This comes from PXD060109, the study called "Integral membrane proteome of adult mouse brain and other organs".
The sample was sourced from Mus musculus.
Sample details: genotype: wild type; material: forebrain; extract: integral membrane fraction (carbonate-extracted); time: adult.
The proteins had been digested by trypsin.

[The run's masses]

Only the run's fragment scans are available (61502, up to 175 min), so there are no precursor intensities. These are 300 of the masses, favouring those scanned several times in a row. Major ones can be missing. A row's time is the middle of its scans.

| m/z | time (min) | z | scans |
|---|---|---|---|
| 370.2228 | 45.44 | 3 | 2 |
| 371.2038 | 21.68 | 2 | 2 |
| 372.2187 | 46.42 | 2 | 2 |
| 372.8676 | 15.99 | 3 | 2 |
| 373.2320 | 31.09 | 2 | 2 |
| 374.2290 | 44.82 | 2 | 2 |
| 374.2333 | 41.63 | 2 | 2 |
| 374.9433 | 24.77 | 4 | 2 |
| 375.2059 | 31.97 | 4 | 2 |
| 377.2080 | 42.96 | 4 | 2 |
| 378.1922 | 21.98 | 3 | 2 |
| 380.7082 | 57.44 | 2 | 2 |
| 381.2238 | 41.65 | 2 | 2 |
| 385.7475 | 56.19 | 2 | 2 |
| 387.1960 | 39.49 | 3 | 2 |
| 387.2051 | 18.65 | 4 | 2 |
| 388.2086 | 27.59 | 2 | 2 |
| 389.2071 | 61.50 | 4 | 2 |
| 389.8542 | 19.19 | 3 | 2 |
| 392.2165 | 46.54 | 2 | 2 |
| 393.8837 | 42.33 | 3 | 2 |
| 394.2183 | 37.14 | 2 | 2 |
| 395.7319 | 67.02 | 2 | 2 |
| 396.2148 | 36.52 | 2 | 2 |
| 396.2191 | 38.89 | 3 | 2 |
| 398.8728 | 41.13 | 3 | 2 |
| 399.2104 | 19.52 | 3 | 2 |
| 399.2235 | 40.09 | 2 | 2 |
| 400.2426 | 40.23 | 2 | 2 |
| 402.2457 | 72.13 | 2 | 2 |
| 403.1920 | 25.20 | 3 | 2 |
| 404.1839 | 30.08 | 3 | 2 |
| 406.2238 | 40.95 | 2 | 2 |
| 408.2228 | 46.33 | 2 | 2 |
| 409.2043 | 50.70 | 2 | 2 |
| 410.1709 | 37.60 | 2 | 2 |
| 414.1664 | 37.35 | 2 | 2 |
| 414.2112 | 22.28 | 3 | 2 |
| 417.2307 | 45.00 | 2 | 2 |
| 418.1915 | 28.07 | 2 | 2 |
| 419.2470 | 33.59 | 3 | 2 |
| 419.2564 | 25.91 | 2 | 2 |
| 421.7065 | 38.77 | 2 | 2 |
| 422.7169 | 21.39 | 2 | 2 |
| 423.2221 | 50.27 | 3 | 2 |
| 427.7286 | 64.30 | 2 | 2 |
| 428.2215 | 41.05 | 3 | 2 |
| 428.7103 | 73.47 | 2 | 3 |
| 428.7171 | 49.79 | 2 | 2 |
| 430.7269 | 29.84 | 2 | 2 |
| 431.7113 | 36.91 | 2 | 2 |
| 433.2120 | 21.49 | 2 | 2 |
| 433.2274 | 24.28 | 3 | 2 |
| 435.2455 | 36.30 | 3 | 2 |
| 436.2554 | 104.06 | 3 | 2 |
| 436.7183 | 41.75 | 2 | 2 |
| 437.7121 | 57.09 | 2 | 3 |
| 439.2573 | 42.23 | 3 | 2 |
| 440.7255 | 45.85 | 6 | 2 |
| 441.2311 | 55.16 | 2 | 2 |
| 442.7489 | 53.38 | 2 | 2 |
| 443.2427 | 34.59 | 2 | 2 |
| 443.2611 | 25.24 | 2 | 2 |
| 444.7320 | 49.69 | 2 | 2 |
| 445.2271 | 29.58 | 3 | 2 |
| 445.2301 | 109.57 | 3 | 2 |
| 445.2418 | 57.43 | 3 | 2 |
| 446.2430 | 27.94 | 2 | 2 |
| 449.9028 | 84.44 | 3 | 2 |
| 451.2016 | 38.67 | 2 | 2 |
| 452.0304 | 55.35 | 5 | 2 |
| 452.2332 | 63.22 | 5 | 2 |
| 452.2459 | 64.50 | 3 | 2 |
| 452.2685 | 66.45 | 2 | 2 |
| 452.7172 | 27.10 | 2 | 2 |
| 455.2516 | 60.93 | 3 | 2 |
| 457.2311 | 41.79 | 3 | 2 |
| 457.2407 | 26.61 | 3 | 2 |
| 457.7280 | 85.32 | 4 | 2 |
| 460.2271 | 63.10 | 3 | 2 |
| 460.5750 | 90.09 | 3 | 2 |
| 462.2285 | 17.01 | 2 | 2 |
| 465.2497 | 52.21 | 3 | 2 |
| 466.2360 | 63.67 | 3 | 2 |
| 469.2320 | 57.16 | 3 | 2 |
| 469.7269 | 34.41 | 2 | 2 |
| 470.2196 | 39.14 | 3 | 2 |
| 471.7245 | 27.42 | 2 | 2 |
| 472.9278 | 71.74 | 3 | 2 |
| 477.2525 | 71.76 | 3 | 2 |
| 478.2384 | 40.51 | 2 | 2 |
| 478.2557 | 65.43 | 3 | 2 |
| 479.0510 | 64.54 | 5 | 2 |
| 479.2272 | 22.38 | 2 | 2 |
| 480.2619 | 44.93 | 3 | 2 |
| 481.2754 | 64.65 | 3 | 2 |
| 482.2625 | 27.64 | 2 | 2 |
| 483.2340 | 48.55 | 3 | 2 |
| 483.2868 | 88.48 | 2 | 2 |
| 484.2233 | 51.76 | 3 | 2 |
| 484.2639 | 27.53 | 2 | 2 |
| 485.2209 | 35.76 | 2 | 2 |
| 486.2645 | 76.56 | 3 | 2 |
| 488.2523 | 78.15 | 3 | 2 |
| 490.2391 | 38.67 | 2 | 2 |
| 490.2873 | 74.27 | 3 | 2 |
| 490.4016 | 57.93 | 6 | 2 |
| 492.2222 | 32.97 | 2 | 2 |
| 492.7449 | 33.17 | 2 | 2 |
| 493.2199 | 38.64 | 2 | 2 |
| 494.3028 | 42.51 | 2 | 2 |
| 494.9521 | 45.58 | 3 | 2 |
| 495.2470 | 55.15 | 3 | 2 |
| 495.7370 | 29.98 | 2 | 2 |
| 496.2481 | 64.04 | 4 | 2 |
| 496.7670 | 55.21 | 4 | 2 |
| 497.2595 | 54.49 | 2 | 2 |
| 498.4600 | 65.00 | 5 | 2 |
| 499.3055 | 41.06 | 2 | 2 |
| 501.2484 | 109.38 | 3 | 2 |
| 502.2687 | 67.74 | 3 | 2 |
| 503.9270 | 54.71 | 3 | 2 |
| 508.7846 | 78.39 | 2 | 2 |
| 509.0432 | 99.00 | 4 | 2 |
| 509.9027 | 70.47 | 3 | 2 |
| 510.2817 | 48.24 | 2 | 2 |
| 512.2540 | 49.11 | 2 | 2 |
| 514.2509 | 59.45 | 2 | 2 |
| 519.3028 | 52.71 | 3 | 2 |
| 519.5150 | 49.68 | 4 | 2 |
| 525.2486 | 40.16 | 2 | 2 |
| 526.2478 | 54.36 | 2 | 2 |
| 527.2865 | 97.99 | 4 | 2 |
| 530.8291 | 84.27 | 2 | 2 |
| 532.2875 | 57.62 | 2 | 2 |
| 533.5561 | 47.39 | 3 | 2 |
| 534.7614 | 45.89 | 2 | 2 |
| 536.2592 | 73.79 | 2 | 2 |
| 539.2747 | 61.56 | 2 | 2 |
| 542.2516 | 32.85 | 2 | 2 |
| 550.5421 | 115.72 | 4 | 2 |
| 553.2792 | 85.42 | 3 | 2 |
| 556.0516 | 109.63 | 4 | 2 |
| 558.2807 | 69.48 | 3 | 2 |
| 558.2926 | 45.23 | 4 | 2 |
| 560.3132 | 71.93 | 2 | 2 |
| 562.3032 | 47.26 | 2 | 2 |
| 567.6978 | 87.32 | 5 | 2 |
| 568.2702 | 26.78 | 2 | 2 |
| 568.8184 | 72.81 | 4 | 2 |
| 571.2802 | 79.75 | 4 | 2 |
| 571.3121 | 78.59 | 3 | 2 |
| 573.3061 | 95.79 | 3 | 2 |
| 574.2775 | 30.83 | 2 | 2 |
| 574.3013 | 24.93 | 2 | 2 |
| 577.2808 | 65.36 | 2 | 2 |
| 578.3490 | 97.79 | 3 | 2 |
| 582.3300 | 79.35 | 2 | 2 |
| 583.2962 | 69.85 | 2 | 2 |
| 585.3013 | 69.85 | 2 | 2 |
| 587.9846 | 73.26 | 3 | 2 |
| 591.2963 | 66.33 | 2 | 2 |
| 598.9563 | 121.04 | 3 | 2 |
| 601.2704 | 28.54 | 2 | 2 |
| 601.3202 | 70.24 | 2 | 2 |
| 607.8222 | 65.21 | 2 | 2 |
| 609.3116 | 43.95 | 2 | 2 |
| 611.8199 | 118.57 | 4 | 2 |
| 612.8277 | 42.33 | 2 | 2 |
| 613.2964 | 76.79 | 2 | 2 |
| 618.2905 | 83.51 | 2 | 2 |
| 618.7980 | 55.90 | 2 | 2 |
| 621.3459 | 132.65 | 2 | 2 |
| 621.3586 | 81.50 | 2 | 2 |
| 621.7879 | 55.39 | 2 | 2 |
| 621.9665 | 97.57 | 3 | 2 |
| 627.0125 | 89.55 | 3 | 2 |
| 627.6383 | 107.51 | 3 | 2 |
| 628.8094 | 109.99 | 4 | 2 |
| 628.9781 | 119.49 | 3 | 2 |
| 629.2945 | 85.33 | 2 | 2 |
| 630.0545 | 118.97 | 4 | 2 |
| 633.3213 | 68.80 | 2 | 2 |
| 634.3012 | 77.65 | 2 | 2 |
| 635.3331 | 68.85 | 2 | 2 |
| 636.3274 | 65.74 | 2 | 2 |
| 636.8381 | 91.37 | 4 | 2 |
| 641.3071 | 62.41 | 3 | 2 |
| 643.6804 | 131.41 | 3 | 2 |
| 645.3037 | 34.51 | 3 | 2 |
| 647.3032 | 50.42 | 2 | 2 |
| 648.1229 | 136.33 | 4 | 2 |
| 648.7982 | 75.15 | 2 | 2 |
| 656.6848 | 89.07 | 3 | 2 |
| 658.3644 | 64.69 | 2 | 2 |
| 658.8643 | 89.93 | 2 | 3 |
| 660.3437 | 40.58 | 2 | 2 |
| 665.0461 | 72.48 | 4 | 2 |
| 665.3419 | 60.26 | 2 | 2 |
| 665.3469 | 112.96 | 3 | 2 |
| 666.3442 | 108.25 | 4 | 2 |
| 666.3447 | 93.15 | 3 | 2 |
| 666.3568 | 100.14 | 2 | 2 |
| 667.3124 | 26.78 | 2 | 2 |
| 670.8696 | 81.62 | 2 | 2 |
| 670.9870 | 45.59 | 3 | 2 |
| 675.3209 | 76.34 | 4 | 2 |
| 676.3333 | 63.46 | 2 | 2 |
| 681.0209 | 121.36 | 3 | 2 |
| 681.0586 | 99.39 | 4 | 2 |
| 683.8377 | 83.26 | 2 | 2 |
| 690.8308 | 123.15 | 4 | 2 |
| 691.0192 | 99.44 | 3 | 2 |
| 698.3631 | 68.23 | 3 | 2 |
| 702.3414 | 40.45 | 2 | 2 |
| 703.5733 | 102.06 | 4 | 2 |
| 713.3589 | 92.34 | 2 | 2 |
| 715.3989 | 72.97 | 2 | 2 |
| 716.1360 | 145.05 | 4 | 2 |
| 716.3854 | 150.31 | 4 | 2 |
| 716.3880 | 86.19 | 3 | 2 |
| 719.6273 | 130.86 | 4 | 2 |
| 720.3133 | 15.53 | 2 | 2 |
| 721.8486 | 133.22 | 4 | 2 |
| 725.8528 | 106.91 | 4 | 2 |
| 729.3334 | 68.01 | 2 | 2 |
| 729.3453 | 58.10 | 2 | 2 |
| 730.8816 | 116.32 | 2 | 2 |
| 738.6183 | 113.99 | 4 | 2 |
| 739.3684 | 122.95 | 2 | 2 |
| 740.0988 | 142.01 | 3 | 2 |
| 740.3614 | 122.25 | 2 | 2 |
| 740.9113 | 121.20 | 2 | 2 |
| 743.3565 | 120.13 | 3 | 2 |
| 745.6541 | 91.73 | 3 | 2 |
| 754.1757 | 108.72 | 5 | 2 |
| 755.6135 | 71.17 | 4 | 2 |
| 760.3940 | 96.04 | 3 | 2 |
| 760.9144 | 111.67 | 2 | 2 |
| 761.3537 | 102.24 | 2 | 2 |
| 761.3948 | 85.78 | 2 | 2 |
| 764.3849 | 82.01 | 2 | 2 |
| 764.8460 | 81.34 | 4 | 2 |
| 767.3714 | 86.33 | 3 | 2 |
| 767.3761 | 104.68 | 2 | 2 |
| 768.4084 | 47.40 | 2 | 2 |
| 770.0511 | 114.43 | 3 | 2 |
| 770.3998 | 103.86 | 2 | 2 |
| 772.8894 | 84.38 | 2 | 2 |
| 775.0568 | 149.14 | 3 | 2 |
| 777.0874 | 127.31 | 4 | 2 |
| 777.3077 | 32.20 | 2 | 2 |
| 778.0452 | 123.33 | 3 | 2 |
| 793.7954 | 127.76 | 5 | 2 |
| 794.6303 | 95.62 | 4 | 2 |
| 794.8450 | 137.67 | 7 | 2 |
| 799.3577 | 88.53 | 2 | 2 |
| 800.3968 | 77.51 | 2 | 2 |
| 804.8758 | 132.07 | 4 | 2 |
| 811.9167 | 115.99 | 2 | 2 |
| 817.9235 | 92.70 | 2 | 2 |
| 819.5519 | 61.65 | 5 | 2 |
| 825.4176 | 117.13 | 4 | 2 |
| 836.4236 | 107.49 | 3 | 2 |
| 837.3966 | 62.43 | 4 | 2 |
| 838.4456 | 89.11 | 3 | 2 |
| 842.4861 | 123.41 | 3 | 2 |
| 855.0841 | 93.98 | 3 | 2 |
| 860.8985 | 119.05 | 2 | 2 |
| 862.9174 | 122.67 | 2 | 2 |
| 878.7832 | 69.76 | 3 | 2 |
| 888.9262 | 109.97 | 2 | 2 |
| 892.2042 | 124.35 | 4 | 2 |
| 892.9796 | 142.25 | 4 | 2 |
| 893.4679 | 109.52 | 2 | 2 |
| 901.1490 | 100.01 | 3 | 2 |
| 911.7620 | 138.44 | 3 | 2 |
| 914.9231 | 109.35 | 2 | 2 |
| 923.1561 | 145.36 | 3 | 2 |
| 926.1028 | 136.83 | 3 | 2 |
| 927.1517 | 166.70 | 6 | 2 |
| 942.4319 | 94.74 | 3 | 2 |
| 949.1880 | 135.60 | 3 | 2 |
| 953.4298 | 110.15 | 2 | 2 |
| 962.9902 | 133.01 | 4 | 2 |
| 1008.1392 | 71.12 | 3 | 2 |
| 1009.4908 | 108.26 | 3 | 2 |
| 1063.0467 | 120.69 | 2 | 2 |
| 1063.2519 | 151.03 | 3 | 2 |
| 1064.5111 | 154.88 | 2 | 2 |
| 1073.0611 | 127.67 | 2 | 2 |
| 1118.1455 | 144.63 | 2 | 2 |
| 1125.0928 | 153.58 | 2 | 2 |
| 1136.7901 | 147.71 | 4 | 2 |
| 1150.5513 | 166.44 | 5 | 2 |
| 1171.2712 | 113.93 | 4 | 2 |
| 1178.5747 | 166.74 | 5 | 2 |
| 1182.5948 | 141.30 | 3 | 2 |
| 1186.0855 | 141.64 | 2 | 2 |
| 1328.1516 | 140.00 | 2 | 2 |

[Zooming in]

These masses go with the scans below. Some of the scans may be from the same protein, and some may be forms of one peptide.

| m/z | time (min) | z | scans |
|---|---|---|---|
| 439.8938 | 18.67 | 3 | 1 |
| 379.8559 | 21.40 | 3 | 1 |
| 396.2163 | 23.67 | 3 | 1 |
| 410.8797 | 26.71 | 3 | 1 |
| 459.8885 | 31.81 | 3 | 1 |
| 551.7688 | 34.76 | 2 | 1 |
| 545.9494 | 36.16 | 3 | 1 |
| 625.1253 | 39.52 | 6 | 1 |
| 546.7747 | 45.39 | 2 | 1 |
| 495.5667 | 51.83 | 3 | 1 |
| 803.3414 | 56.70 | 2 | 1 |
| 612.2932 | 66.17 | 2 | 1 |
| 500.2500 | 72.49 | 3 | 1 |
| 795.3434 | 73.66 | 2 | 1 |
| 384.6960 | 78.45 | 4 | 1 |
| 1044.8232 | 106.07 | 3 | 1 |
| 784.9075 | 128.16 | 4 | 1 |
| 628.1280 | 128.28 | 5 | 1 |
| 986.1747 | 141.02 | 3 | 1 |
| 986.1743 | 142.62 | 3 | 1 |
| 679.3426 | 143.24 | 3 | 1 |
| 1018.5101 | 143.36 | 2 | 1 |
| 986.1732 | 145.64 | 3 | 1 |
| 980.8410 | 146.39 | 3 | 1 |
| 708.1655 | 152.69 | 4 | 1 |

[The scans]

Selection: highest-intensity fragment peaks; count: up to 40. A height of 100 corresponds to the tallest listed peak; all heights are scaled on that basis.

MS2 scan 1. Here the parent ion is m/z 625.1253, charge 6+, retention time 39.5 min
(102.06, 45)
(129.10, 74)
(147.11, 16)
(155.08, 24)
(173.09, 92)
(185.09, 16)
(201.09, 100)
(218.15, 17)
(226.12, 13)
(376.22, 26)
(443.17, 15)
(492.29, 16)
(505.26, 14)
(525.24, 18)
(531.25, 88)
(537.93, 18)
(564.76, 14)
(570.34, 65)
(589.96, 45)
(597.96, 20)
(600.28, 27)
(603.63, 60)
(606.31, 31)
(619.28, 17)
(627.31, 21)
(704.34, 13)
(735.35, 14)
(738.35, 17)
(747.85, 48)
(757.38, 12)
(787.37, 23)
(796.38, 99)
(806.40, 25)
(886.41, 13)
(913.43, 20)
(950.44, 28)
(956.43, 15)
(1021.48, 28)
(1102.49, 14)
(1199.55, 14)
Marked peaks: no assignments
Potential peptides: unidentified

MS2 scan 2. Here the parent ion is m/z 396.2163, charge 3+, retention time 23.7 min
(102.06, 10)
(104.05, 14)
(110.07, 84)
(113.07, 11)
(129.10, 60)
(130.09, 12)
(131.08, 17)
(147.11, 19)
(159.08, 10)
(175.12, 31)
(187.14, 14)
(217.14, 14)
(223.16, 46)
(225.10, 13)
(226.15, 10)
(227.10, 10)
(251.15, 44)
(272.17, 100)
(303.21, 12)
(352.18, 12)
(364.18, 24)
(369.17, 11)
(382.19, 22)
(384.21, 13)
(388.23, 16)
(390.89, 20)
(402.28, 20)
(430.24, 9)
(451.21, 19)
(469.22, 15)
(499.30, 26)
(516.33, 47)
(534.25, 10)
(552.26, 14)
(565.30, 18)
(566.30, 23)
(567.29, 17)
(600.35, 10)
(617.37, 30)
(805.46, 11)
Marked peaks: 104.05 [imm. M]; 110.07 [imm. H]; 129.10 [y1-H2O]; 130.09 [y1-NH3]; 147.11 [y1]; 223.16 [a2]; 251.15 [b2]; 303.21 [y2]; 364.18 [b3-H2O]; 382.19 [b3]; 402.28 [y3]; 451.21 [b4-H2O]; 469.22 [b4]; 499.30 [y4-NH3]; 516.33 [y4]; 552.26 [b5-H2O]; 600.35 [y5-NH3]; 617.37 [y5]; 805.46 [y7]
Potential peptides:
#1 HIMSTTNVRK: 0.99
Protein: Vesicular glutamate transporter 1 (Slc17a7, Q3TXX4)

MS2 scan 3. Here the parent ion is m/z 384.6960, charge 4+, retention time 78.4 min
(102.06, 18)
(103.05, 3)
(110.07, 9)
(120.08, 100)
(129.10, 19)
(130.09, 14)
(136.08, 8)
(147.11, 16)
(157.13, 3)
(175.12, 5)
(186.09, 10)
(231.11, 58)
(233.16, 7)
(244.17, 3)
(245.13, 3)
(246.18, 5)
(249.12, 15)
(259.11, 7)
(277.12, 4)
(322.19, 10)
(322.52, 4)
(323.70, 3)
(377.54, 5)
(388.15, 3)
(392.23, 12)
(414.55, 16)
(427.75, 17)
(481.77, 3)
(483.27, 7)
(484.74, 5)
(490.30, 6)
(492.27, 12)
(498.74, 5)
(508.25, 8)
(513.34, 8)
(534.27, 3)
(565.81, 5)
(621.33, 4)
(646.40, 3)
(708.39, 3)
Marked peaks: 102.06 [a1]; 110.07 [imm. H]; 120.08 [imm. F]; 129.10 [y1-H2O]; 130.09 [y1-NH3]; 147.11 [y1]; 245.13 [int PF]; 246.18 [y2]; 249.12 [a2]; 259.11 [b2-H2O]; 277.12 [b2]; 323.70 [y5++]; 377.54 [y9+++]; 388.15 [b3-H2O]; 392.23 [y6++]; 427.75 [y7++]; 483.27 [y8-H2O++]; 490.30 [y4]; 492.27 [y8++]; 565.81 [y9++]; 621.33 [y10-H2O++]; 646.40 [y5]
Potential peptides:
#1 EFEFEAHRPFVK: 0.99
Protein: Sodium channel regulatory subunit beta-3 (Scn3b, Q8BHK2)

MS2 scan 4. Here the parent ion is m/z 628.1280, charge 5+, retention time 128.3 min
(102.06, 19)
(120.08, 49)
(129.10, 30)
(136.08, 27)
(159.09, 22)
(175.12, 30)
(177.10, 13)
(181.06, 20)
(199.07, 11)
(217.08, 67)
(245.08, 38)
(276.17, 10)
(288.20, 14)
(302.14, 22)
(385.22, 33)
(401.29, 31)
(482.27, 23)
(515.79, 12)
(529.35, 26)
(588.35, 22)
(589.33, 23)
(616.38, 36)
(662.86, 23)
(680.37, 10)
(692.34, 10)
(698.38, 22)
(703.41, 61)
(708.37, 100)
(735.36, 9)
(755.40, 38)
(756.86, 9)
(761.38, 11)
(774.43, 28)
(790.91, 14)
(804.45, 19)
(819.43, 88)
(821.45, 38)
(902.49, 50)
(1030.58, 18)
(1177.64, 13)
Marked peaks: 102.06 [imm. E]; 120.08 [b2-NH3++]; 136.08 [imm. Y]; 159.09 [imm. W]; 175.12 [y1]; 288.20 [y2]; 385.22 [b3]; 401.29 [y3]; 482.27 [b4]; 529.35 [y4]; 616.38 [y5]; 680.37 [a6]; 703.41 [y6]; 708.37 [b6]; 804.45 [y7]; 821.45 [b7]
Potential peptides:
#1 RVEPPELPEDLKHWISYNETSSQLLR: 0.90
Protein: Protein THEM6 (Them6, Q80ZW2)
Looks chimeric with: DEGANAFFKGAWSNVLR (3+), giving 245.08 [b2]; 588.35 [y5]; 774.43 [y6]; 902.49 [y8]; 1030.58 [y9]

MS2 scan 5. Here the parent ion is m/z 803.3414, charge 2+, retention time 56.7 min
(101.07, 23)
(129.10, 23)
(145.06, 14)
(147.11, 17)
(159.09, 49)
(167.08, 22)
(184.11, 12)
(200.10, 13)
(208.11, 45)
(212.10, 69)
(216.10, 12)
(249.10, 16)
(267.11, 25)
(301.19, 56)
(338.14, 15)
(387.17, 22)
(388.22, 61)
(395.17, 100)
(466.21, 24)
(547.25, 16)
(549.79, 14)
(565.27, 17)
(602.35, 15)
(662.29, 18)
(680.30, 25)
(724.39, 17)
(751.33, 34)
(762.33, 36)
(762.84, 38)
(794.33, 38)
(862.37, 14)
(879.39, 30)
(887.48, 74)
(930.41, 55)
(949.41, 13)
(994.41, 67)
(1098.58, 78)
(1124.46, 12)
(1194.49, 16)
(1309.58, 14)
Marked peaks: 101.07 [a1]; 129.10 [y1-H2O]; 147.11 [y1]; 159.09 [imm. W]; 208.11 [b2-H2O]; 387.17 [int WAE]; 395.17 [b3-NH3]; 466.21 [b4-NH3]; 794.33 [p-H2O++]; 930.41 [y8-CH4SO]; 949.41 [b8-H2O]; 994.41 [y8]; 1194.49 [y10]
Potential peptides:
#1 QPWAEPEEM[Oxidation]SEEK: 0.90
Protein: Vesicular glutamate transporter 1 (Slc17a7, Q3TXX4)
Looks chimeric with: EHANIDAQSGSQAPNPSTTISPGK (3+), giving 267.11 [b2]; 301.19 [y3]; 338.14 [b3]; 388.22 [y4]; 565.27 [b5]; 602.35 [y6]; 680.30 [b6]; 751.33 [b7]; 879.39 [b8]; 887.48 [y9]; 1098.58 [y11]; 1309.58 [b13]

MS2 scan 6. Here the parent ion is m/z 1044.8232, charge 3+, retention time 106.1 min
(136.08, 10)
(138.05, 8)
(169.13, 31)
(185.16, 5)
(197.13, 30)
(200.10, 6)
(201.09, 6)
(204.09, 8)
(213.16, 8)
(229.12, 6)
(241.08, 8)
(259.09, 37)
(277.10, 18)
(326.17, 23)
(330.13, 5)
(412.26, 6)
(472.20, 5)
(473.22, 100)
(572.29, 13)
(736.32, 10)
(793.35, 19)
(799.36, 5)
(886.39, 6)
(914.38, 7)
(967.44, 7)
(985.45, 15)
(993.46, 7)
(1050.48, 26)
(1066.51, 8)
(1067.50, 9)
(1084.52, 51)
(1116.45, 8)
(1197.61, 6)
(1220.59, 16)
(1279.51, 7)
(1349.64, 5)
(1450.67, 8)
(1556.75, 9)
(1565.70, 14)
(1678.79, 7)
Marked peaks: 136.08 [imm. Y]; 201.09 [b2]; 259.09 [y2-H2O]; 277.10 [y2]; 326.17 [int PVE]; 330.13 [b3]; 472.20 [b5]; 473.22 [y4]; 572.29 [y5]; 886.39 [a9]; 914.38 [b9]; 1116.45 [b11]; 1279.51 [b12]; 1556.75 [y14]
Potential peptides:
#1 AEEAAQENASDYLAIPSENKENSVVPVEE: 0.90
Protein: Sodium channel regulatory subunit beta-3 (Scn3b, Q8BHK2)

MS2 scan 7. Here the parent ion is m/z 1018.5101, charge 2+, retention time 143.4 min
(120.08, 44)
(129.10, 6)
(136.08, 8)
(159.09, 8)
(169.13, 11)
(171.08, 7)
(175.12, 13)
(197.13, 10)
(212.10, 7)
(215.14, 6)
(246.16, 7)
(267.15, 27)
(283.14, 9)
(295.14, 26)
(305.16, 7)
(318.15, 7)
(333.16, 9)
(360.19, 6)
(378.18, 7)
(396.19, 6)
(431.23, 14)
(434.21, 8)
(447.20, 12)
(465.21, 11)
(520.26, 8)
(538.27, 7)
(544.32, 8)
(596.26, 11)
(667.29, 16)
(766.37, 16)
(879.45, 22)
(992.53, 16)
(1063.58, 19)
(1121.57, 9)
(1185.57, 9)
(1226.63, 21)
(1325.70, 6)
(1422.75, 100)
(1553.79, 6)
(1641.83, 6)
Marked peaks: 120.08 [imm. F]; 136.08 [imm. Y]; 169.13 [int PV-CO]; 175.12 [y1]; 197.13 [int PV]; 267.15 [a2]; 295.14 [b2]; 360.19 [int PVY]; 378.18 [b3-H2O]; 396.19 [b3]; 431.23 [int PVYA]; 465.21 [b4-H2O]; 544.32 [int PVYAI]; 596.26 [y4]; 667.29 [y5]; 766.37 [y6]; 879.45 [y7]; 992.53 [y8]; 1063.58 [y9]; 1226.63 [y10]; 1325.70 [y11]; 1422.75 [y12]; 1553.79 [y13]
Potential peptides:
#1 FFTSMPVYAIIVANFC[Carbamidomethyl]R: 0.99
Protein: Vesicular glutamate transporter 1 (Slc17a7, Q3TXX4) (or a close relative)

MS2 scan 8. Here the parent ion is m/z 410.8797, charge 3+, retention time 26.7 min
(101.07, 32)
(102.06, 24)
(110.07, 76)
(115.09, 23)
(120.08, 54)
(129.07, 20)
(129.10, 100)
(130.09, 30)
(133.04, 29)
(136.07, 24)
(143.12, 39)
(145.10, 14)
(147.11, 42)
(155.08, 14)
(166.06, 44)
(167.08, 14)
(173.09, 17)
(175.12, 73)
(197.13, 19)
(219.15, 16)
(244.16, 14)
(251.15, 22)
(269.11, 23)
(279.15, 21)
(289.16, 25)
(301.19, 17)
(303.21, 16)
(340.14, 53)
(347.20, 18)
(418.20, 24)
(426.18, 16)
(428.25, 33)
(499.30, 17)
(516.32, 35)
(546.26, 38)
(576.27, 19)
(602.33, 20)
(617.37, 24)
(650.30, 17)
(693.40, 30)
Relative to scan 2, this peptide measures about 43.99 Da heavier. The peaks in common include that scan's y1, y2, y4 and y5. Moved by the same mass: scan 2's b3 to 426.18.
Marked peaks: 110.07 [imm. H]; 129.10 [y1-H2O]; 130.09 [y1-NH3]; 147.11 [y1]; 166.06 [b1]; 251.15 [a2]; 279.15 [b2]; 303.21 [y2]; 426.18 [b3]; 499.30 [y4-NH3]; 516.32 [y4]; 617.37 [y5]
Potential peptides:
#1 [Formyl]-HIM[Oxidation]STTNVRK: 0.85
Protein: Vesicular glutamate transporter 1 (Slc17a7, Q3TXX4)

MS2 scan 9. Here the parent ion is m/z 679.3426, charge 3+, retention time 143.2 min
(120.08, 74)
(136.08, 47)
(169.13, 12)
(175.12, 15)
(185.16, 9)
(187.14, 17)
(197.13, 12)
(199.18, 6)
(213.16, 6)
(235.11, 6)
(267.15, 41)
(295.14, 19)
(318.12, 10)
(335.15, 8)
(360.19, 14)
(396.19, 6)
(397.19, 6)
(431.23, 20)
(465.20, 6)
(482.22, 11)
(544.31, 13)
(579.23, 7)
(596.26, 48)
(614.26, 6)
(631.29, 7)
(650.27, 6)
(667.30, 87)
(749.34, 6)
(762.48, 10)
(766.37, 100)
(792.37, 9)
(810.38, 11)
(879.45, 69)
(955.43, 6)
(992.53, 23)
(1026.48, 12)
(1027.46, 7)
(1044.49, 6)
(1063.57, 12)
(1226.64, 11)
Same neutral mass as scan 7, at another charge and at about the same time. Recurring here: that scan's y1, y4, y5, y6, y7, y8, y9 and y10.
Marked peaks: 120.08 [imm. F]; 136.08 [imm. Y]; 169.13 [int PV-CO]; 175.12 [y1]; 185.16 [int IV-CO]; 197.13 [int PV]; 213.16 [int IV]; 235.11 [int YA]; 267.15 [a2]; 295.14 [b2]; 318.12 [y2-NH3]; 335.15 [y2]; 360.19 [int PVY]; 396.19 [b3]; 431.23 [int PVYA]; 482.22 [y3]; 544.31 [int PVYAI]; 579.23 [y4-NH3]; 596.26 [y4]; 614.26 [b5]; 650.27 [y5-NH3]; 667.30 [y5]; 749.34 [y6-NH3]; 766.37 [y6]; 792.37 [b7-H2O]; 810.38 [b7]; 879.45 [y7]; 992.53 [y8]; 1026.48 [b9-H2O]; 1044.49 [b9]; 1063.57 [y9]; 1226.64 [y10]
Potential peptides:
#1 FFTSMPVYAIIVANFC[Carbamidomethyl]R: 0.99
Protein: Vesicular glutamate transporter 1 (Slc17a7, Q3TXX4) (or a close relative)

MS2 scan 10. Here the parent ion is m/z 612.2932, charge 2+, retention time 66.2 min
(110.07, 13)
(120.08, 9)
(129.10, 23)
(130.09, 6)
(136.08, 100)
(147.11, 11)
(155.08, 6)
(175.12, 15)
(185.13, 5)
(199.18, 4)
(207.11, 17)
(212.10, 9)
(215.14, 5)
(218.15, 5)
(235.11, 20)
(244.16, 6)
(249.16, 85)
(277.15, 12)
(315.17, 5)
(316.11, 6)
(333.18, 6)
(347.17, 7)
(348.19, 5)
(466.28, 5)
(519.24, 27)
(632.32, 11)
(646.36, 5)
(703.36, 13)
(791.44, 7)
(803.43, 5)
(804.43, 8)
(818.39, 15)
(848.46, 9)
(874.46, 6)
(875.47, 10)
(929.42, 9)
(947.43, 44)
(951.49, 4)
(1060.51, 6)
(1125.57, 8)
Marked peaks: 129.10 [y1-H2O]; 130.09 [y1-NH3]; 136.08 [imm. Y]; 147.11 [y1]; 185.13 [int AI]; 218.15 [y2]; 249.16 [a2]; 277.15 [b2]; 315.17 [y3-H2O]; 316.11 [int EDA]; 333.18 [y3]; 519.24 [y5]; 632.32 [y6]; 703.36 [y7]; 818.39 [y8]; 929.42 [y9-H2O]; 947.43 [y9]; 1060.51 [y10]
Potential peptides:
#1 YIEDAIGES[Formyl]AK: 0.90
Protein: Vesicular glutamate transporter 1 (Slc17a7, Q3TXX4)

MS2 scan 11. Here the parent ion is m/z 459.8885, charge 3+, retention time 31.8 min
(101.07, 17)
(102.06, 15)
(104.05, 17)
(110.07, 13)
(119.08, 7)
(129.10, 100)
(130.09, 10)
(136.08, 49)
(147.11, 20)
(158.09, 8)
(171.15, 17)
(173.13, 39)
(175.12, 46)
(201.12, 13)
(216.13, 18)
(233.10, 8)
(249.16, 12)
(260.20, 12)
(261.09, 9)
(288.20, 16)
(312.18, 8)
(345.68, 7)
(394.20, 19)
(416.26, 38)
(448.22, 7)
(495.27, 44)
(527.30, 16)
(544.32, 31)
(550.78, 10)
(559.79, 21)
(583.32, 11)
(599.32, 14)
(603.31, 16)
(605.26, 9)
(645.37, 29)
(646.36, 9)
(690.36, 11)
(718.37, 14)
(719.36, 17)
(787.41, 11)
Marked peaks: 101.07 [imm. Q]; 102.06 [imm. E]; 136.08 [imm. Y]; 158.09 [y1-NH3]; 175.12 [y1]; 495.27 [y9++]; 550.78 [y10-H2O++]; 559.79 [y10++]; 599.32 [y6]; 603.31 [y11++]
Potential peptides:
#1 DGSEAYRPGAAQR: 0.90
Protein: Serine/threonine-protein kinase MARK1 (Mark1, Q8VHJ5)

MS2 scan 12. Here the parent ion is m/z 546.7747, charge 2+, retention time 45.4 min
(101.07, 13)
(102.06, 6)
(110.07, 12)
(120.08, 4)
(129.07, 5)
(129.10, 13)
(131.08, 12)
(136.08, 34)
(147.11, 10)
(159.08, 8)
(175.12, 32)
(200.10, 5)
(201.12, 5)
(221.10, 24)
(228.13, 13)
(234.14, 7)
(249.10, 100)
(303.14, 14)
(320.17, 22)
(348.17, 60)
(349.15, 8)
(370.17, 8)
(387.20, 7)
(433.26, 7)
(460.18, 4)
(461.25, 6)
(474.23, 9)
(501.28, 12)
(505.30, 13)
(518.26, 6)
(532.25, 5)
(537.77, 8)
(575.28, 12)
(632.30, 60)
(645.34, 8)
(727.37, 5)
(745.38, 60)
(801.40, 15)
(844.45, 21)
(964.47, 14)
Marked peaks: 101.07 [imm. Q]; 110.07 [imm. H]; 131.08 [int GT-CO]; 159.08 [int GT]; 175.12 [y1]; 221.10 [a2]; 249.10 [b2]; 320.17 [a3]; 348.17 [b3]; 370.17 [y3-NH3]; 387.20 [y3]; 433.26 [a4]; 461.25 [b4]; 474.23 [y4]; 537.77 [p-H2O++]; 632.30 [y6]; 727.37 [y7-H2O]; 745.38 [y7]; 844.45 [y8]
Potential peptides:
#1 [Gln->pyro-Glu]-QHVLGTSPDR: 0.99
Protein: Protein THEM6 (Them6, Q80ZW2)

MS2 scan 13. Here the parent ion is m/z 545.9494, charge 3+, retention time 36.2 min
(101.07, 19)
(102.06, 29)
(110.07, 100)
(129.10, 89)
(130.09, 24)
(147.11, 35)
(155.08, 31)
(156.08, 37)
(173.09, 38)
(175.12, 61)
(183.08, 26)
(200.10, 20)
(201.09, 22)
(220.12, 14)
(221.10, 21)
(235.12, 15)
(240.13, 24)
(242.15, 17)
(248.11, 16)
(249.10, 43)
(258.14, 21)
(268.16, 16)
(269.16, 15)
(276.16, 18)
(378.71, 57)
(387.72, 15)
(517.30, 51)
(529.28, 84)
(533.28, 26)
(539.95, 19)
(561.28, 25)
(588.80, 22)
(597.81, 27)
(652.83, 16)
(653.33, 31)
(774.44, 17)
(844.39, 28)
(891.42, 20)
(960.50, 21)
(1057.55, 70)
Marked peaks: 101.07 [imm. Q]; 102.06 [a1]; 110.07 [imm. H]; 129.10 [y1-H2O]; 130.09 [y1-NH3]; 147.11 [y1]; 173.09 [a2]; 183.08 [b2-H2O]; 201.09 [b2]; 235.12 [int HP]; 242.15 [int IQ]; 258.14 [y2-H2O]; 276.16 [y2]; 378.71 [y6-H2O++]; 387.72 [y6++]; 517.30 [y4]; 529.28 [y9++]; 539.95 [p-H2O+++]; 561.28 [b5-H2O]; 588.80 [y10-H2O++]; 597.81 [y10++]; 652.83 [y11-H2O++]; 653.33 [y11-NH3++]; 774.44 [y6]; 844.39 [b8-H2O]; 960.50 [y8]; 1057.55 [y9]
Potential peptides:
#1 EAIQHPADEKLQEK: 0.99
Protein: CYFIP-related Rac1 interactor B (Cyrib, Q921M7)

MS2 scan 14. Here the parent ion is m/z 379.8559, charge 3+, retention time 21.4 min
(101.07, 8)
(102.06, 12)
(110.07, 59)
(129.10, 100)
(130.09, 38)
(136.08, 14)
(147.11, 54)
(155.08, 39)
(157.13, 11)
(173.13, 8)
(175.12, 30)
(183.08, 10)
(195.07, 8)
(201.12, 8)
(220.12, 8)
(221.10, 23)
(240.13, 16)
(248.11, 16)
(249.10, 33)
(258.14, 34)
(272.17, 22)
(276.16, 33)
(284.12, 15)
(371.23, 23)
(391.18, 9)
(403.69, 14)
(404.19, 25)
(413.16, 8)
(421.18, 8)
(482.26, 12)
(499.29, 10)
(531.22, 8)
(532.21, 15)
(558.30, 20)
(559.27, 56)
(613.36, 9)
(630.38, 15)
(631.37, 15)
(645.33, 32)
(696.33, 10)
Relative to scan 13, this peptide measures about 498.28 Da lighter. The peaks in common include that scan's y1 and y2. Moved by the same mass: scan 13's y9 to 559.27 (y5 here).
Marked peaks: 101.07 [imm. Q]; 102.06 [a1]; 110.07 [imm. H]; 129.10 [y1-H2O]; 130.09 [y1-NH3]; 147.11 [y1]; 183.08 [b2-H2O]; 258.14 [y2-H2O]; 276.16 [y2]; 284.12 [int PAD]; 391.18 [y3]; 403.69 [y7-H2O++]; 404.19 [y7-NH3++]; 413.16 [int PADE]; 421.18 [int HPAD]; 559.27 [y5]; 696.33 [y6]
Potential peptides:
#1 EAIQHPADEK: 0.99
Protein: CYFIP-related Rac1 interactor B (Cyrib, Q921M7)

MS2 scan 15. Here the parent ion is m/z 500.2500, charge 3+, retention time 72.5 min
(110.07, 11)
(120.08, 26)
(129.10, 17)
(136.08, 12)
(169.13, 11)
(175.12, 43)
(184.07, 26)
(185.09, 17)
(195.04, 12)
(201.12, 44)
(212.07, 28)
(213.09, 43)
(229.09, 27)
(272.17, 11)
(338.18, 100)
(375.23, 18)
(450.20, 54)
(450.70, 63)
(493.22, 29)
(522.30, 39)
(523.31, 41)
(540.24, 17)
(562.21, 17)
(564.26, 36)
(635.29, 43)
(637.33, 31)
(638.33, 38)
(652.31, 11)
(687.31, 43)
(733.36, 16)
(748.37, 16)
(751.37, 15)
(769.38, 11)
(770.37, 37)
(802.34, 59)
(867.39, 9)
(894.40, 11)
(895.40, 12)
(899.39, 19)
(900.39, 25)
Marked peaks: 110.07 [imm. H]; 175.12 [y1]; 201.12 [a2]; 493.22 [y4]; 564.26 [y5]; 635.29 [y6]; 652.31 [b6]; 733.36 [b7-H2O]; 748.37 [y7]; 751.37 [b7]
Potential peptides:
#1 DLNAHTVLAASC[Carbamidomethyl]AR: 0.90
Protein: Protein THEM6 (Them6, Q80ZW2)
Looks chimeric with: VPDFSDYR (2+), giving 338.18 [y2]; 540.24 [y4]; 687.31 [y5]; 802.34 [y6]; 899.39 [y7]

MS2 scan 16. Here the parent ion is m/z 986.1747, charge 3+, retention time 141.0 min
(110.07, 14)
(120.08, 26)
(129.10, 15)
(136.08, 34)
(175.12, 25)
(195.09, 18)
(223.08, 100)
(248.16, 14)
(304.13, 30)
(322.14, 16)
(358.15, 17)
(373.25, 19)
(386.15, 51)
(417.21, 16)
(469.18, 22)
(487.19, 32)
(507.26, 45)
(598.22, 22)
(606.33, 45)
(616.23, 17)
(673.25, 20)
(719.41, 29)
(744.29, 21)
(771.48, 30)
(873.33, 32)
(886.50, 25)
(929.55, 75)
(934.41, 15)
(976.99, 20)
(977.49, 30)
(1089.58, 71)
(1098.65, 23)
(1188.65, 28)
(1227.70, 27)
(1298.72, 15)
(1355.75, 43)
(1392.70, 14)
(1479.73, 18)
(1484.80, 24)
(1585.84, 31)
Marked peaks: 129.10 [y1-H2O]; 136.08 [imm. Y]; 248.16 [y2]; 304.13 [b3-H2O]; 322.14 [b3]; 417.21 [b4-H2O]; 507.26 [y5]; 606.33 [y6]; 719.41 [y7]; 929.55 [y9]; 1089.58 [y10]; 1188.65 [y11]; 1392.70 [y13]; 1479.73 [y14]
Potential peptides:
#1 YASILMGISNGVGTLSGM[Oxidation]VC[Carbamidomethyl]PIIVGAMTK: 0.85
Protein: Vesicular glutamate transporter 1 (Slc17a7, Q3TXX4) (or a close relative)

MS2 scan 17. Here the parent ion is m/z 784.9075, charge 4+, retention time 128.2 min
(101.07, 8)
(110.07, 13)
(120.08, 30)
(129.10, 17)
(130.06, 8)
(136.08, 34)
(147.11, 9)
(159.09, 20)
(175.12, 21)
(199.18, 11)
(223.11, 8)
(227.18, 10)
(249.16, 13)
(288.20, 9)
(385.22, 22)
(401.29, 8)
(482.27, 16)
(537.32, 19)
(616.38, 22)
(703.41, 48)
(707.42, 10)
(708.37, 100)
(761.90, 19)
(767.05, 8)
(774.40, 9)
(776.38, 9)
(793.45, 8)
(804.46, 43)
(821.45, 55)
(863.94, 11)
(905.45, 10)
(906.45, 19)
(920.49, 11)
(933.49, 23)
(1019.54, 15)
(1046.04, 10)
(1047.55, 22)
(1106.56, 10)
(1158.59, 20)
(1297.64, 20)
The same neutral mass as scan 4, at another charge and at about the same time. Shared peaks include that scan's b6, b7, y1, y2, y3, y5, y6 and y7.
Marked peaks: 101.07 [imm. Q]; 110.07 [imm. H]; 120.08 [b2-NH3++]; 136.08 [imm. Y]; 159.09 [imm. W]; 175.12 [y1]; 199.18 [int LL-CO]; 227.18 [int LL]; 288.20 [y2]; 385.22 [b3]; 401.29 [y3]; 482.27 [b4]; 616.38 [y5]; 703.41 [y6]; 708.37 [b6]; 761.90 [b13-H2O++]; 804.46 [y7]; 821.45 [b7]; 920.49 [b15++]; 933.49 [y8]; 1047.55 [b9]; 1158.59 [y19++]; 1297.64 [y11]
Potential peptides:
#1 RVEPPELPEDLKHWISYNETSSQLLR: 0.99
Protein: Protein THEM6 (Them6, Q80ZW2)

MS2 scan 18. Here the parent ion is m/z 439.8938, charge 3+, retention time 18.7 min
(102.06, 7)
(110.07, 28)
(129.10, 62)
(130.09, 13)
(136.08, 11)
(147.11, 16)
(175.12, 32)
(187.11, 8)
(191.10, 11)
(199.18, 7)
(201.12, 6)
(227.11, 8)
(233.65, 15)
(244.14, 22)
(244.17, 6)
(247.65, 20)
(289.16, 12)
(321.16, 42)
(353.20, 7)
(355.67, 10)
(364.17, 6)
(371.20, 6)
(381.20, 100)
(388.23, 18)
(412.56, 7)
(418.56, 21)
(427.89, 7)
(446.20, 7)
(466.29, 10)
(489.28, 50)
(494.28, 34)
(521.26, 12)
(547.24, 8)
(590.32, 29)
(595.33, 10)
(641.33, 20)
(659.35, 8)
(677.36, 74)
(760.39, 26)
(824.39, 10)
Marked peaks: 110.07 [imm. H]; 175.12 [y1]; 191.10 [b3++]; 227.11 [b2-NH3]; 244.14 [b2]; 247.65 [b4++]; 321.16 [b5++]; 353.20 [a3]; 355.67 [b6-H2O++]; 364.17 [b3-NH3]; 371.20 [y3-NH3]; 381.20 [b3]; 388.23 [y3]; 418.56 [p-CH4SO+++]; 466.29 [a4]; 489.28 [y4]; 494.28 [b4]; 590.32 [y5]; 659.35 [y6-H2O]; 677.36 [y6]; 760.39 [y7-CH4SO]; 824.39 [y7]
Potential peptides:
#1 SRHIM[Oxidation]STTNVR: 0.99
Protein: Vesicular glutamate transporter 1 (Slc17a7, Q3TXX4)

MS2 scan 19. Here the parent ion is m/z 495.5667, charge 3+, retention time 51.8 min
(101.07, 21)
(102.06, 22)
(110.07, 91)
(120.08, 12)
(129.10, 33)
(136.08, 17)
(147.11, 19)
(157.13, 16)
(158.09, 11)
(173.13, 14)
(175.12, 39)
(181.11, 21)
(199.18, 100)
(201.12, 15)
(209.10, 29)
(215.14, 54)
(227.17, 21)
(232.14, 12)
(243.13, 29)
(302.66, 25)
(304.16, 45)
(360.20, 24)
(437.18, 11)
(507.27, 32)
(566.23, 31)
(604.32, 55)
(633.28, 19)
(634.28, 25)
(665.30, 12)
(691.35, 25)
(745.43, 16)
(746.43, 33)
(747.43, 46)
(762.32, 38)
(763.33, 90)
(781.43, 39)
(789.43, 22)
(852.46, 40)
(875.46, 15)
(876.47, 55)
Marked peaks: 101.07 [imm. Q]; 102.06 [imm. E]; 110.07 [imm. H]; 120.08 [imm. F]; 158.09 [y1-NH3]; 175.12 [y1]; 232.14 [y2]; 302.66 [y5++]; 360.20 [y3]; 437.18 [b4]; 507.27 [y4]; 566.23 [b5]; 604.32 [y5]; 665.30 [b6]; 691.35 [y6]
Potential peptides:
#1 NGHQEVESPFQGR: 0.99
Protein: Sodium channel regulatory subunit beta-3 (Scn3b, Q8BHK2)

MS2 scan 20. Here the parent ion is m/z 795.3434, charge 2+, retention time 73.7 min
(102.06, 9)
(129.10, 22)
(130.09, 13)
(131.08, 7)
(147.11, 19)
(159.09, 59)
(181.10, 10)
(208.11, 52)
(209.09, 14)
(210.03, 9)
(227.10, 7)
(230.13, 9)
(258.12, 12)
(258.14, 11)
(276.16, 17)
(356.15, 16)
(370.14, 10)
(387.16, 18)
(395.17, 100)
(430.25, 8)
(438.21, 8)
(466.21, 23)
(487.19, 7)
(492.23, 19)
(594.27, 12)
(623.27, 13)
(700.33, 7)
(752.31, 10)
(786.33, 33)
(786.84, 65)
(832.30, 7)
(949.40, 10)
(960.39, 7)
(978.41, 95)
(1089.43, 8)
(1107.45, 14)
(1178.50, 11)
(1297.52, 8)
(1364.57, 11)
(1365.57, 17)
Against scan 5, this peptide measures about 16.00 Da lighter. Recurring here: that scan's y1. Shifted by that mass: scan 5's y8 to 978.41, y10 to 1178.50.
Marked peaks: 102.06 [imm. E]; 129.10 [y1-H2O]; 130.09 [y1-NH3]; 147.11 [y1]; 159.09 [imm. W]; 208.11 [b2-H2O]; 209.09 [b2-NH3]; 227.10 [int EP]; 258.14 [y2-H2O]; 276.16 [y2]; 356.15 [int EPE]; 387.16 [int WAE]; 395.17 [b3-NH3]; 466.21 [b4-NH3]; 487.19 [int PEEM]; 492.23 [y4]; 594.27 [b5-H2O]; 623.27 [y5]; 752.31 [y6]; 786.33 [p-H2O++]; 949.40 [b8-H2O]; 978.41 [y8]; 1089.43 [y9-H2O]; 1107.45 [y9]; 1178.50 [y10]; 1297.52 [b11-NH3]; 1364.57 [y11]; 1365.57 [y11 isotope]
Potential peptides:
#1 QPWAEPEEMSEEK: 0.99
Protein: Vesicular glutamate transporter 1 (Slc17a7, Q3TXX4)

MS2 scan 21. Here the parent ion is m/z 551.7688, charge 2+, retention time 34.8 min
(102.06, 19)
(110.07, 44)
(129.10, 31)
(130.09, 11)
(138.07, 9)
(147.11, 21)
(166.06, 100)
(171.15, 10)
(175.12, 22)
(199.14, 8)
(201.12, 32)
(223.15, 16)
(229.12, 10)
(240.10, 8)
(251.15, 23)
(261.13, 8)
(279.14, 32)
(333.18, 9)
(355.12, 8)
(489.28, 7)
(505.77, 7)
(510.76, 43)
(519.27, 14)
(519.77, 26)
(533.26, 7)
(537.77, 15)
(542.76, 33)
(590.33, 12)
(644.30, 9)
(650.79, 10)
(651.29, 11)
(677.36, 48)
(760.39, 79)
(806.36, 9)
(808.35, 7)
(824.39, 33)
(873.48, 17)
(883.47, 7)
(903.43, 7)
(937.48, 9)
Relative to scan 8, this peptide measures about 128.09 Da lighter. Shared peaks include that scan's b1 and b2. Moved by the same mass: scan 8's y2 to 175.12 (y1 here), y5 to 489.28 (y4 here).
Marked peaks: 110.07 [imm. H]; 138.07 [a1]; 166.06 [b1]; 175.12 [y1]; 251.15 [a2]; 261.13 [b2-H2O]; 279.14 [b2]; 489.28 [y4]; 519.77 [p-CH4SO++]; 542.76 [p-H2O++]; 590.33 [y5]; 677.36 [y6]; 760.39 [y7-CH4SO]; 824.39 [y7]; 873.48 [y8-CH4SO]; 937.48 [y8]
Potential peptides:
#1 [Formyl]-HIM[Oxidation]STTNVR: 0.90
Protein: Vesicular glutamate transporter 1 (Slc17a7, Q3TXX4)

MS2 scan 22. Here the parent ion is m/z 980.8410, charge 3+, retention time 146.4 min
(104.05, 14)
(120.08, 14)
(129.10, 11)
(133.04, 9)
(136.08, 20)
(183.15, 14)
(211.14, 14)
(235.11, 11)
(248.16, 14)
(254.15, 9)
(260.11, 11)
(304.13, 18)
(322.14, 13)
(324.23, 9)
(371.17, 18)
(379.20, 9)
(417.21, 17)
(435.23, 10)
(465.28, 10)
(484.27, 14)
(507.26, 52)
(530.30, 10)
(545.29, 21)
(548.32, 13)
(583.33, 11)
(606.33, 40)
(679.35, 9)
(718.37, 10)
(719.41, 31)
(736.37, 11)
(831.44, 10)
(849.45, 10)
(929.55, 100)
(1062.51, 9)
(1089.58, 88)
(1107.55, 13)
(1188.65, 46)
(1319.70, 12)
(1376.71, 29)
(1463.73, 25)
Against scan 16, the neutral mass is about 16.00 Da lighter. Recurring here: that scan's b3, y2, y5, y6, y7, y9, y10 and y11. Moved by the same mass: that scan's y13 to 1376.71, y14 to 1463.73.
Marked peaks: 104.05 [imm. M]; 129.10 [y1-H2O]; 133.04 [imm. C(cam)]; 136.08 [imm. Y]; 183.15 [int PI-CO]; 211.14 [int PI]; 235.11 [b2]; 248.16 [y2]; 260.11 [int VC[Carbamidomethyl]]; 304.13 [b3-H2O]; 322.14 [b3]; 324.23 [int PII]; 371.17 [int C[Carbamidomethyl]PI]; 379.20 [y3]; 417.21 [b4-H2O]; 435.23 [b4]; 465.28 [y9++]; 507.26 [y5]; 530.30 [b5-H2O]; 545.29 [y10++]; 606.33 [y6]; 679.35 [b6]; 719.41 [y7]; 736.37 [b7]; 831.44 [b8-H2O]; 849.45 [b8]; 929.55 [y9]; 1089.58 [y10]; 1107.55 [b11]; 1188.65 [y11]; 1319.70 [y12]; 1376.71 [y13]; 1463.73 [y14]
Potential peptides:
#1 YASILMGISNGVGTLSGMVC[Carbamidomethyl]PIIVGAMTK: 0.95
Protein: Vesicular glutamate transporter 1 (Slc17a7, Q3TXX4) (or a close relative)

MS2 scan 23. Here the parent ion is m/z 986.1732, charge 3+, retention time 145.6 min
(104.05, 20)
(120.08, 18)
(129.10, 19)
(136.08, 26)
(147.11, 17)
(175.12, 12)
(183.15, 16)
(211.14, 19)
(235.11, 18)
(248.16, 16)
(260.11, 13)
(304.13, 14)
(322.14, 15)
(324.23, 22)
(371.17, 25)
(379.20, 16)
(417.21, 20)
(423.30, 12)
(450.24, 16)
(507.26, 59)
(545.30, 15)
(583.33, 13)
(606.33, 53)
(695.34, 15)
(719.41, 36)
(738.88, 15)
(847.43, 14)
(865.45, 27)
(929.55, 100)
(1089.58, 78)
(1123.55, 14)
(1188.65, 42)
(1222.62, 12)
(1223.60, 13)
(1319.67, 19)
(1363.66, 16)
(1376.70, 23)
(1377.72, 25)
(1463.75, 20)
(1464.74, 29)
Same precursor as scan 16, but 5 min later. A modification may sit on another residue here, which would move the fragments between the two sites. The peaks in common include scan 16's b3, y2, y5, y6, y7, y9, y10 and y11.
Marked peaks: 104.05 [imm. M]; 129.10 [y1-H2O]; 136.08 [imm. Y]; 147.11 [y1]; 183.15 [int PI-CO]; 211.14 [int PI]; 235.11 [b2]; 248.16 [y2]; 260.11 [int VC[Carbamidomethyl]]; 304.13 [b3-H2O]; 322.14 [b3]; 324.23 [int PII]; 371.17 [int C[Carbamidomethyl]PI]; 379.20 [y3]; 417.21 [b4-H2O]; 423.30 [int PIIV]; 450.24 [y4]; 507.26 [y5]; 545.30 [y10++]; 606.33 [y6]; 695.34 [b6]; 719.41 [y7]; 847.43 [b8-H2O]; 865.45 [b8]; 929.55 [y9]; 1089.58 [y10]; 1123.55 [b11]; 1188.65 [y11]; 1222.62 [b12]; 1363.66 [b14-NH3]; 1376.70 [y13]; 1463.75 [y14]; 1464.74 [y14 isotope]
Potential peptides:
#1 YASILM[Oxidation]GISNGVGTLSGMVC[Carbamidomethyl]PIIVGAMTK: 0.95
Protein: Vesicular glutamate transporter 1 (Slc17a7, Q3TXX4) (or a close relative)

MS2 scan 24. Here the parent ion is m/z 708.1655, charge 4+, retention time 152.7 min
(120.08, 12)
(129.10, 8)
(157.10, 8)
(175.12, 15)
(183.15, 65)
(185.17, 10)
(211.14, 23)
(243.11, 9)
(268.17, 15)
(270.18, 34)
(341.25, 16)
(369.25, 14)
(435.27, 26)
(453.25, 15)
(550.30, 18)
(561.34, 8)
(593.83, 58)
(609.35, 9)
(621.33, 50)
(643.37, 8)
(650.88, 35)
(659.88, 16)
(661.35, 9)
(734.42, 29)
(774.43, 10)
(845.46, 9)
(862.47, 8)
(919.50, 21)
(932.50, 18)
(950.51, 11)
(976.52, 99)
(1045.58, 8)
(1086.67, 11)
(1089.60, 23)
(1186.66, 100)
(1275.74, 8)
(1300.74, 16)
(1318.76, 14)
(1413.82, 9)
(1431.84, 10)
Marked peaks: 120.08 [imm. F]; 129.10 [a2]; 157.10 [b2]; 175.12 [y1]; 183.15 [int LP-CO]; 211.14 [int LP]; 243.11 [int GGQ]; 268.17 [int PIG]; 270.18 [b3]; 341.25 [a4]; 369.25 [b4]; 435.27 [y3]; 453.25 [int PIGGQ]; 550.30 [y4]; 593.83 [y11++]; 609.35 [b12++]; 621.33 [y5]; 643.37 [y12++]; 650.88 [b13-H2O++]; 659.88 [b13++]; 734.42 [y6]; 845.46 [y7-NH3]; 862.47 [y7]; 919.50 [y8]; 976.52 [y9]; 1086.67 [b11]; 1089.60 [y10]; 1186.66 [y11]; 1300.74 [b13-H2O]; 1318.76 [b13]; 1413.82 [b14-H2O]; 1431.84 [b14]
Potential peptides:
#1 VGLVSALPHLVMTIIVPIGGQIADFLR: 0.99
Protein: Vesicular glutamate transporter 1 (Slc17a7, Q3TXX4)

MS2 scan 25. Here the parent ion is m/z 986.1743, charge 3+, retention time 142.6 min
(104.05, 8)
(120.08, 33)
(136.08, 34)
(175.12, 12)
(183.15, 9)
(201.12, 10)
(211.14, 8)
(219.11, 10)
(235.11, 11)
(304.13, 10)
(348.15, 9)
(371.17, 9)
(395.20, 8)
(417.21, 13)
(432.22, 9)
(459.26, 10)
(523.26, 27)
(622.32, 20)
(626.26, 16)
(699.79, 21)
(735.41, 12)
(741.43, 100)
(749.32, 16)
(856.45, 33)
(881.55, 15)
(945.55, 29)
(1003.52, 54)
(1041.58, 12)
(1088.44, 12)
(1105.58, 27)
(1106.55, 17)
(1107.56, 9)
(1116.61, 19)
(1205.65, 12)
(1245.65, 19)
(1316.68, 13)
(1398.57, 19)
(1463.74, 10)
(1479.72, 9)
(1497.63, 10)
Against scan 22, the neutral mass is about 16.00 Da heavier. Recurring here: that scan's b2 and b11. Moved by the same mass: scan 22's y3 to 395.20, y5 to 523.26, y6 to 622.32, y7 to 735.41, y9 to 945.55.
Marked peaks: 104.05 [imm. M]; 136.08 [imm. Y]; 235.11 [b2]; 304.13 [b3-H2O]; 395.20 [y3]; 417.21 [b4-H2O]; 459.26 [y5-CH4SO]; 523.26 [y5]; 622.32 [y6]; 735.41 [y7]; 881.55 [y9-CH4SO]; 945.55 [y9]; 1041.58 [y10-CH4SO]; 1105.58 [y10]; 1107.56 [b11]; 1479.72 [y14]
Potential peptides:
#1 YASILMGISNGVGTLSGMVC[Carbamidomethyl]PIIVGAM[Oxidation]TK: 0.85
Protein: Vesicular glutamate transporter 1 (Slc17a7, Q3TXX4) (or a close relative)

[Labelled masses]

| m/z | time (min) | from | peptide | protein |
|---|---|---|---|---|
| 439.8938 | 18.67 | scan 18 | SRHIM[Oxidation]STTNVR | Slc17a7 |
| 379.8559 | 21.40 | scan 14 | EAIQHPADEK | Cyrib |
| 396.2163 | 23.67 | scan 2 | HIMSTTNVRK | Slc17a7 |
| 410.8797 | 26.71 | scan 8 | [Formyl]-HIM[Oxidation]STTNVRK | Slc17a7 |
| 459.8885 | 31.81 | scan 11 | DGSEAYRPGAAQR | Mark1 |
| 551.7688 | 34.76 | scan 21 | [Formyl]-HIM[Oxidation]STTNVR | Slc17a7 |
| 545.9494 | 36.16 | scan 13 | EAIQHPADEKLQEK | Cyrib |
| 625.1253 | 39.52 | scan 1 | unknown | - |
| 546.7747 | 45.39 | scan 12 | [Gln->pyro-Glu]-QHVLGTSPDR | Them6 |
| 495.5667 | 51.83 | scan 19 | NGHQEVESPFQGR | Scn3b |
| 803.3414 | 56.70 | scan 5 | QPWAEPEEM[Oxidation]SEEK | Slc17a7 |
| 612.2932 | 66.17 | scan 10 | YIEDAIGES[Formyl]AK | Slc17a7 |
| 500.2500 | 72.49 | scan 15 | DLNAHTVLAASC[Carbamidomethyl]AR | Them6 |
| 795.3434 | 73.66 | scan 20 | QPWAEPEEMSEEK | Slc17a7 |
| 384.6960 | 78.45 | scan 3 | EFEFEAHRPFVK | Scn3b |
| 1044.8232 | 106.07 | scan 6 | AEEAAQENASDYLAIPSENKENSVVPVEE | Scn3b |
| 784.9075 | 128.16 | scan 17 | RVEPPELPEDLKHWISYNETSSQLLR | Them6 |
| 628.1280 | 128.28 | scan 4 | RVEPPELPEDLKHWISYNETSSQLLR | Them6 |
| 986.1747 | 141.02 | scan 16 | YASILMGISNGVGTLSGM[Oxidation]VC[Carbamidomethyl]PIIVGAMTK | Slc17a7 (or a close relative) |
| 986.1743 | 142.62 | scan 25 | YASILMGISNGVGTLSGMVC[Carbamidomethyl]PIIVGAM[Oxidation]TK | Slc17a7 (or a close relative) |
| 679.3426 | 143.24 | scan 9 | FFTSMPVYAIIVANFC[Carbamidomethyl]R | Slc17a7 (or a close relative) |
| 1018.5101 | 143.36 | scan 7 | FFTSMPVYAIIVANFC[Carbamidomethyl]R | Slc17a7 (or a close relative) |
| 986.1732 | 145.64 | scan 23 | YASILM[Oxidation]GISNGVGTLSGMVC[Carbamidomethyl]PIIVGAMTK | Slc17a7 (or a close relative) |
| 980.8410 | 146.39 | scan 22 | YASILMGISNGVGTLSGMVC[Carbamidomethyl]PIIVGAMTK | Slc17a7 (or a close relative) |
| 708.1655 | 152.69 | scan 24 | VGLVSALPHLVMTIIVPIGGQIADFLR | Slc17a7 |

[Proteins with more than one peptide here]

- Scans 2, 5, 7, 8, 9, 10, 16, 18, 20, 21, 22, 23, 24 and 25: 8 peptides of Vesicular glutamate transporter 1 (Slc17a7, Q3TXX4). These scans cover residues 273-283, 298-314, 340-378, 433-461 and 495-507 of its 560 residues. 2 of the peptides could also come from a close relative.
- Scans 3, 6 and 19: 3 peptides of Sodium channel regulatory subunit beta-3 (Scn3b, Q8BHK2). These scans cover residues 79-91, 125-136 and 187-215 of its 215 residues.
- Scans 4, 12, 15 and 17: 3 peptides of Protein THEM6 (Them6, Q80ZW2). These scans cover residues 93-106, 153-162 and 171-196 of its 207 residues.
- Scans 13 and 14: 2 peptides of CYFIP-related Rac1 interactor B (Cyrib, Q921M7). These scans cover residues 65-78 of its 324 residues.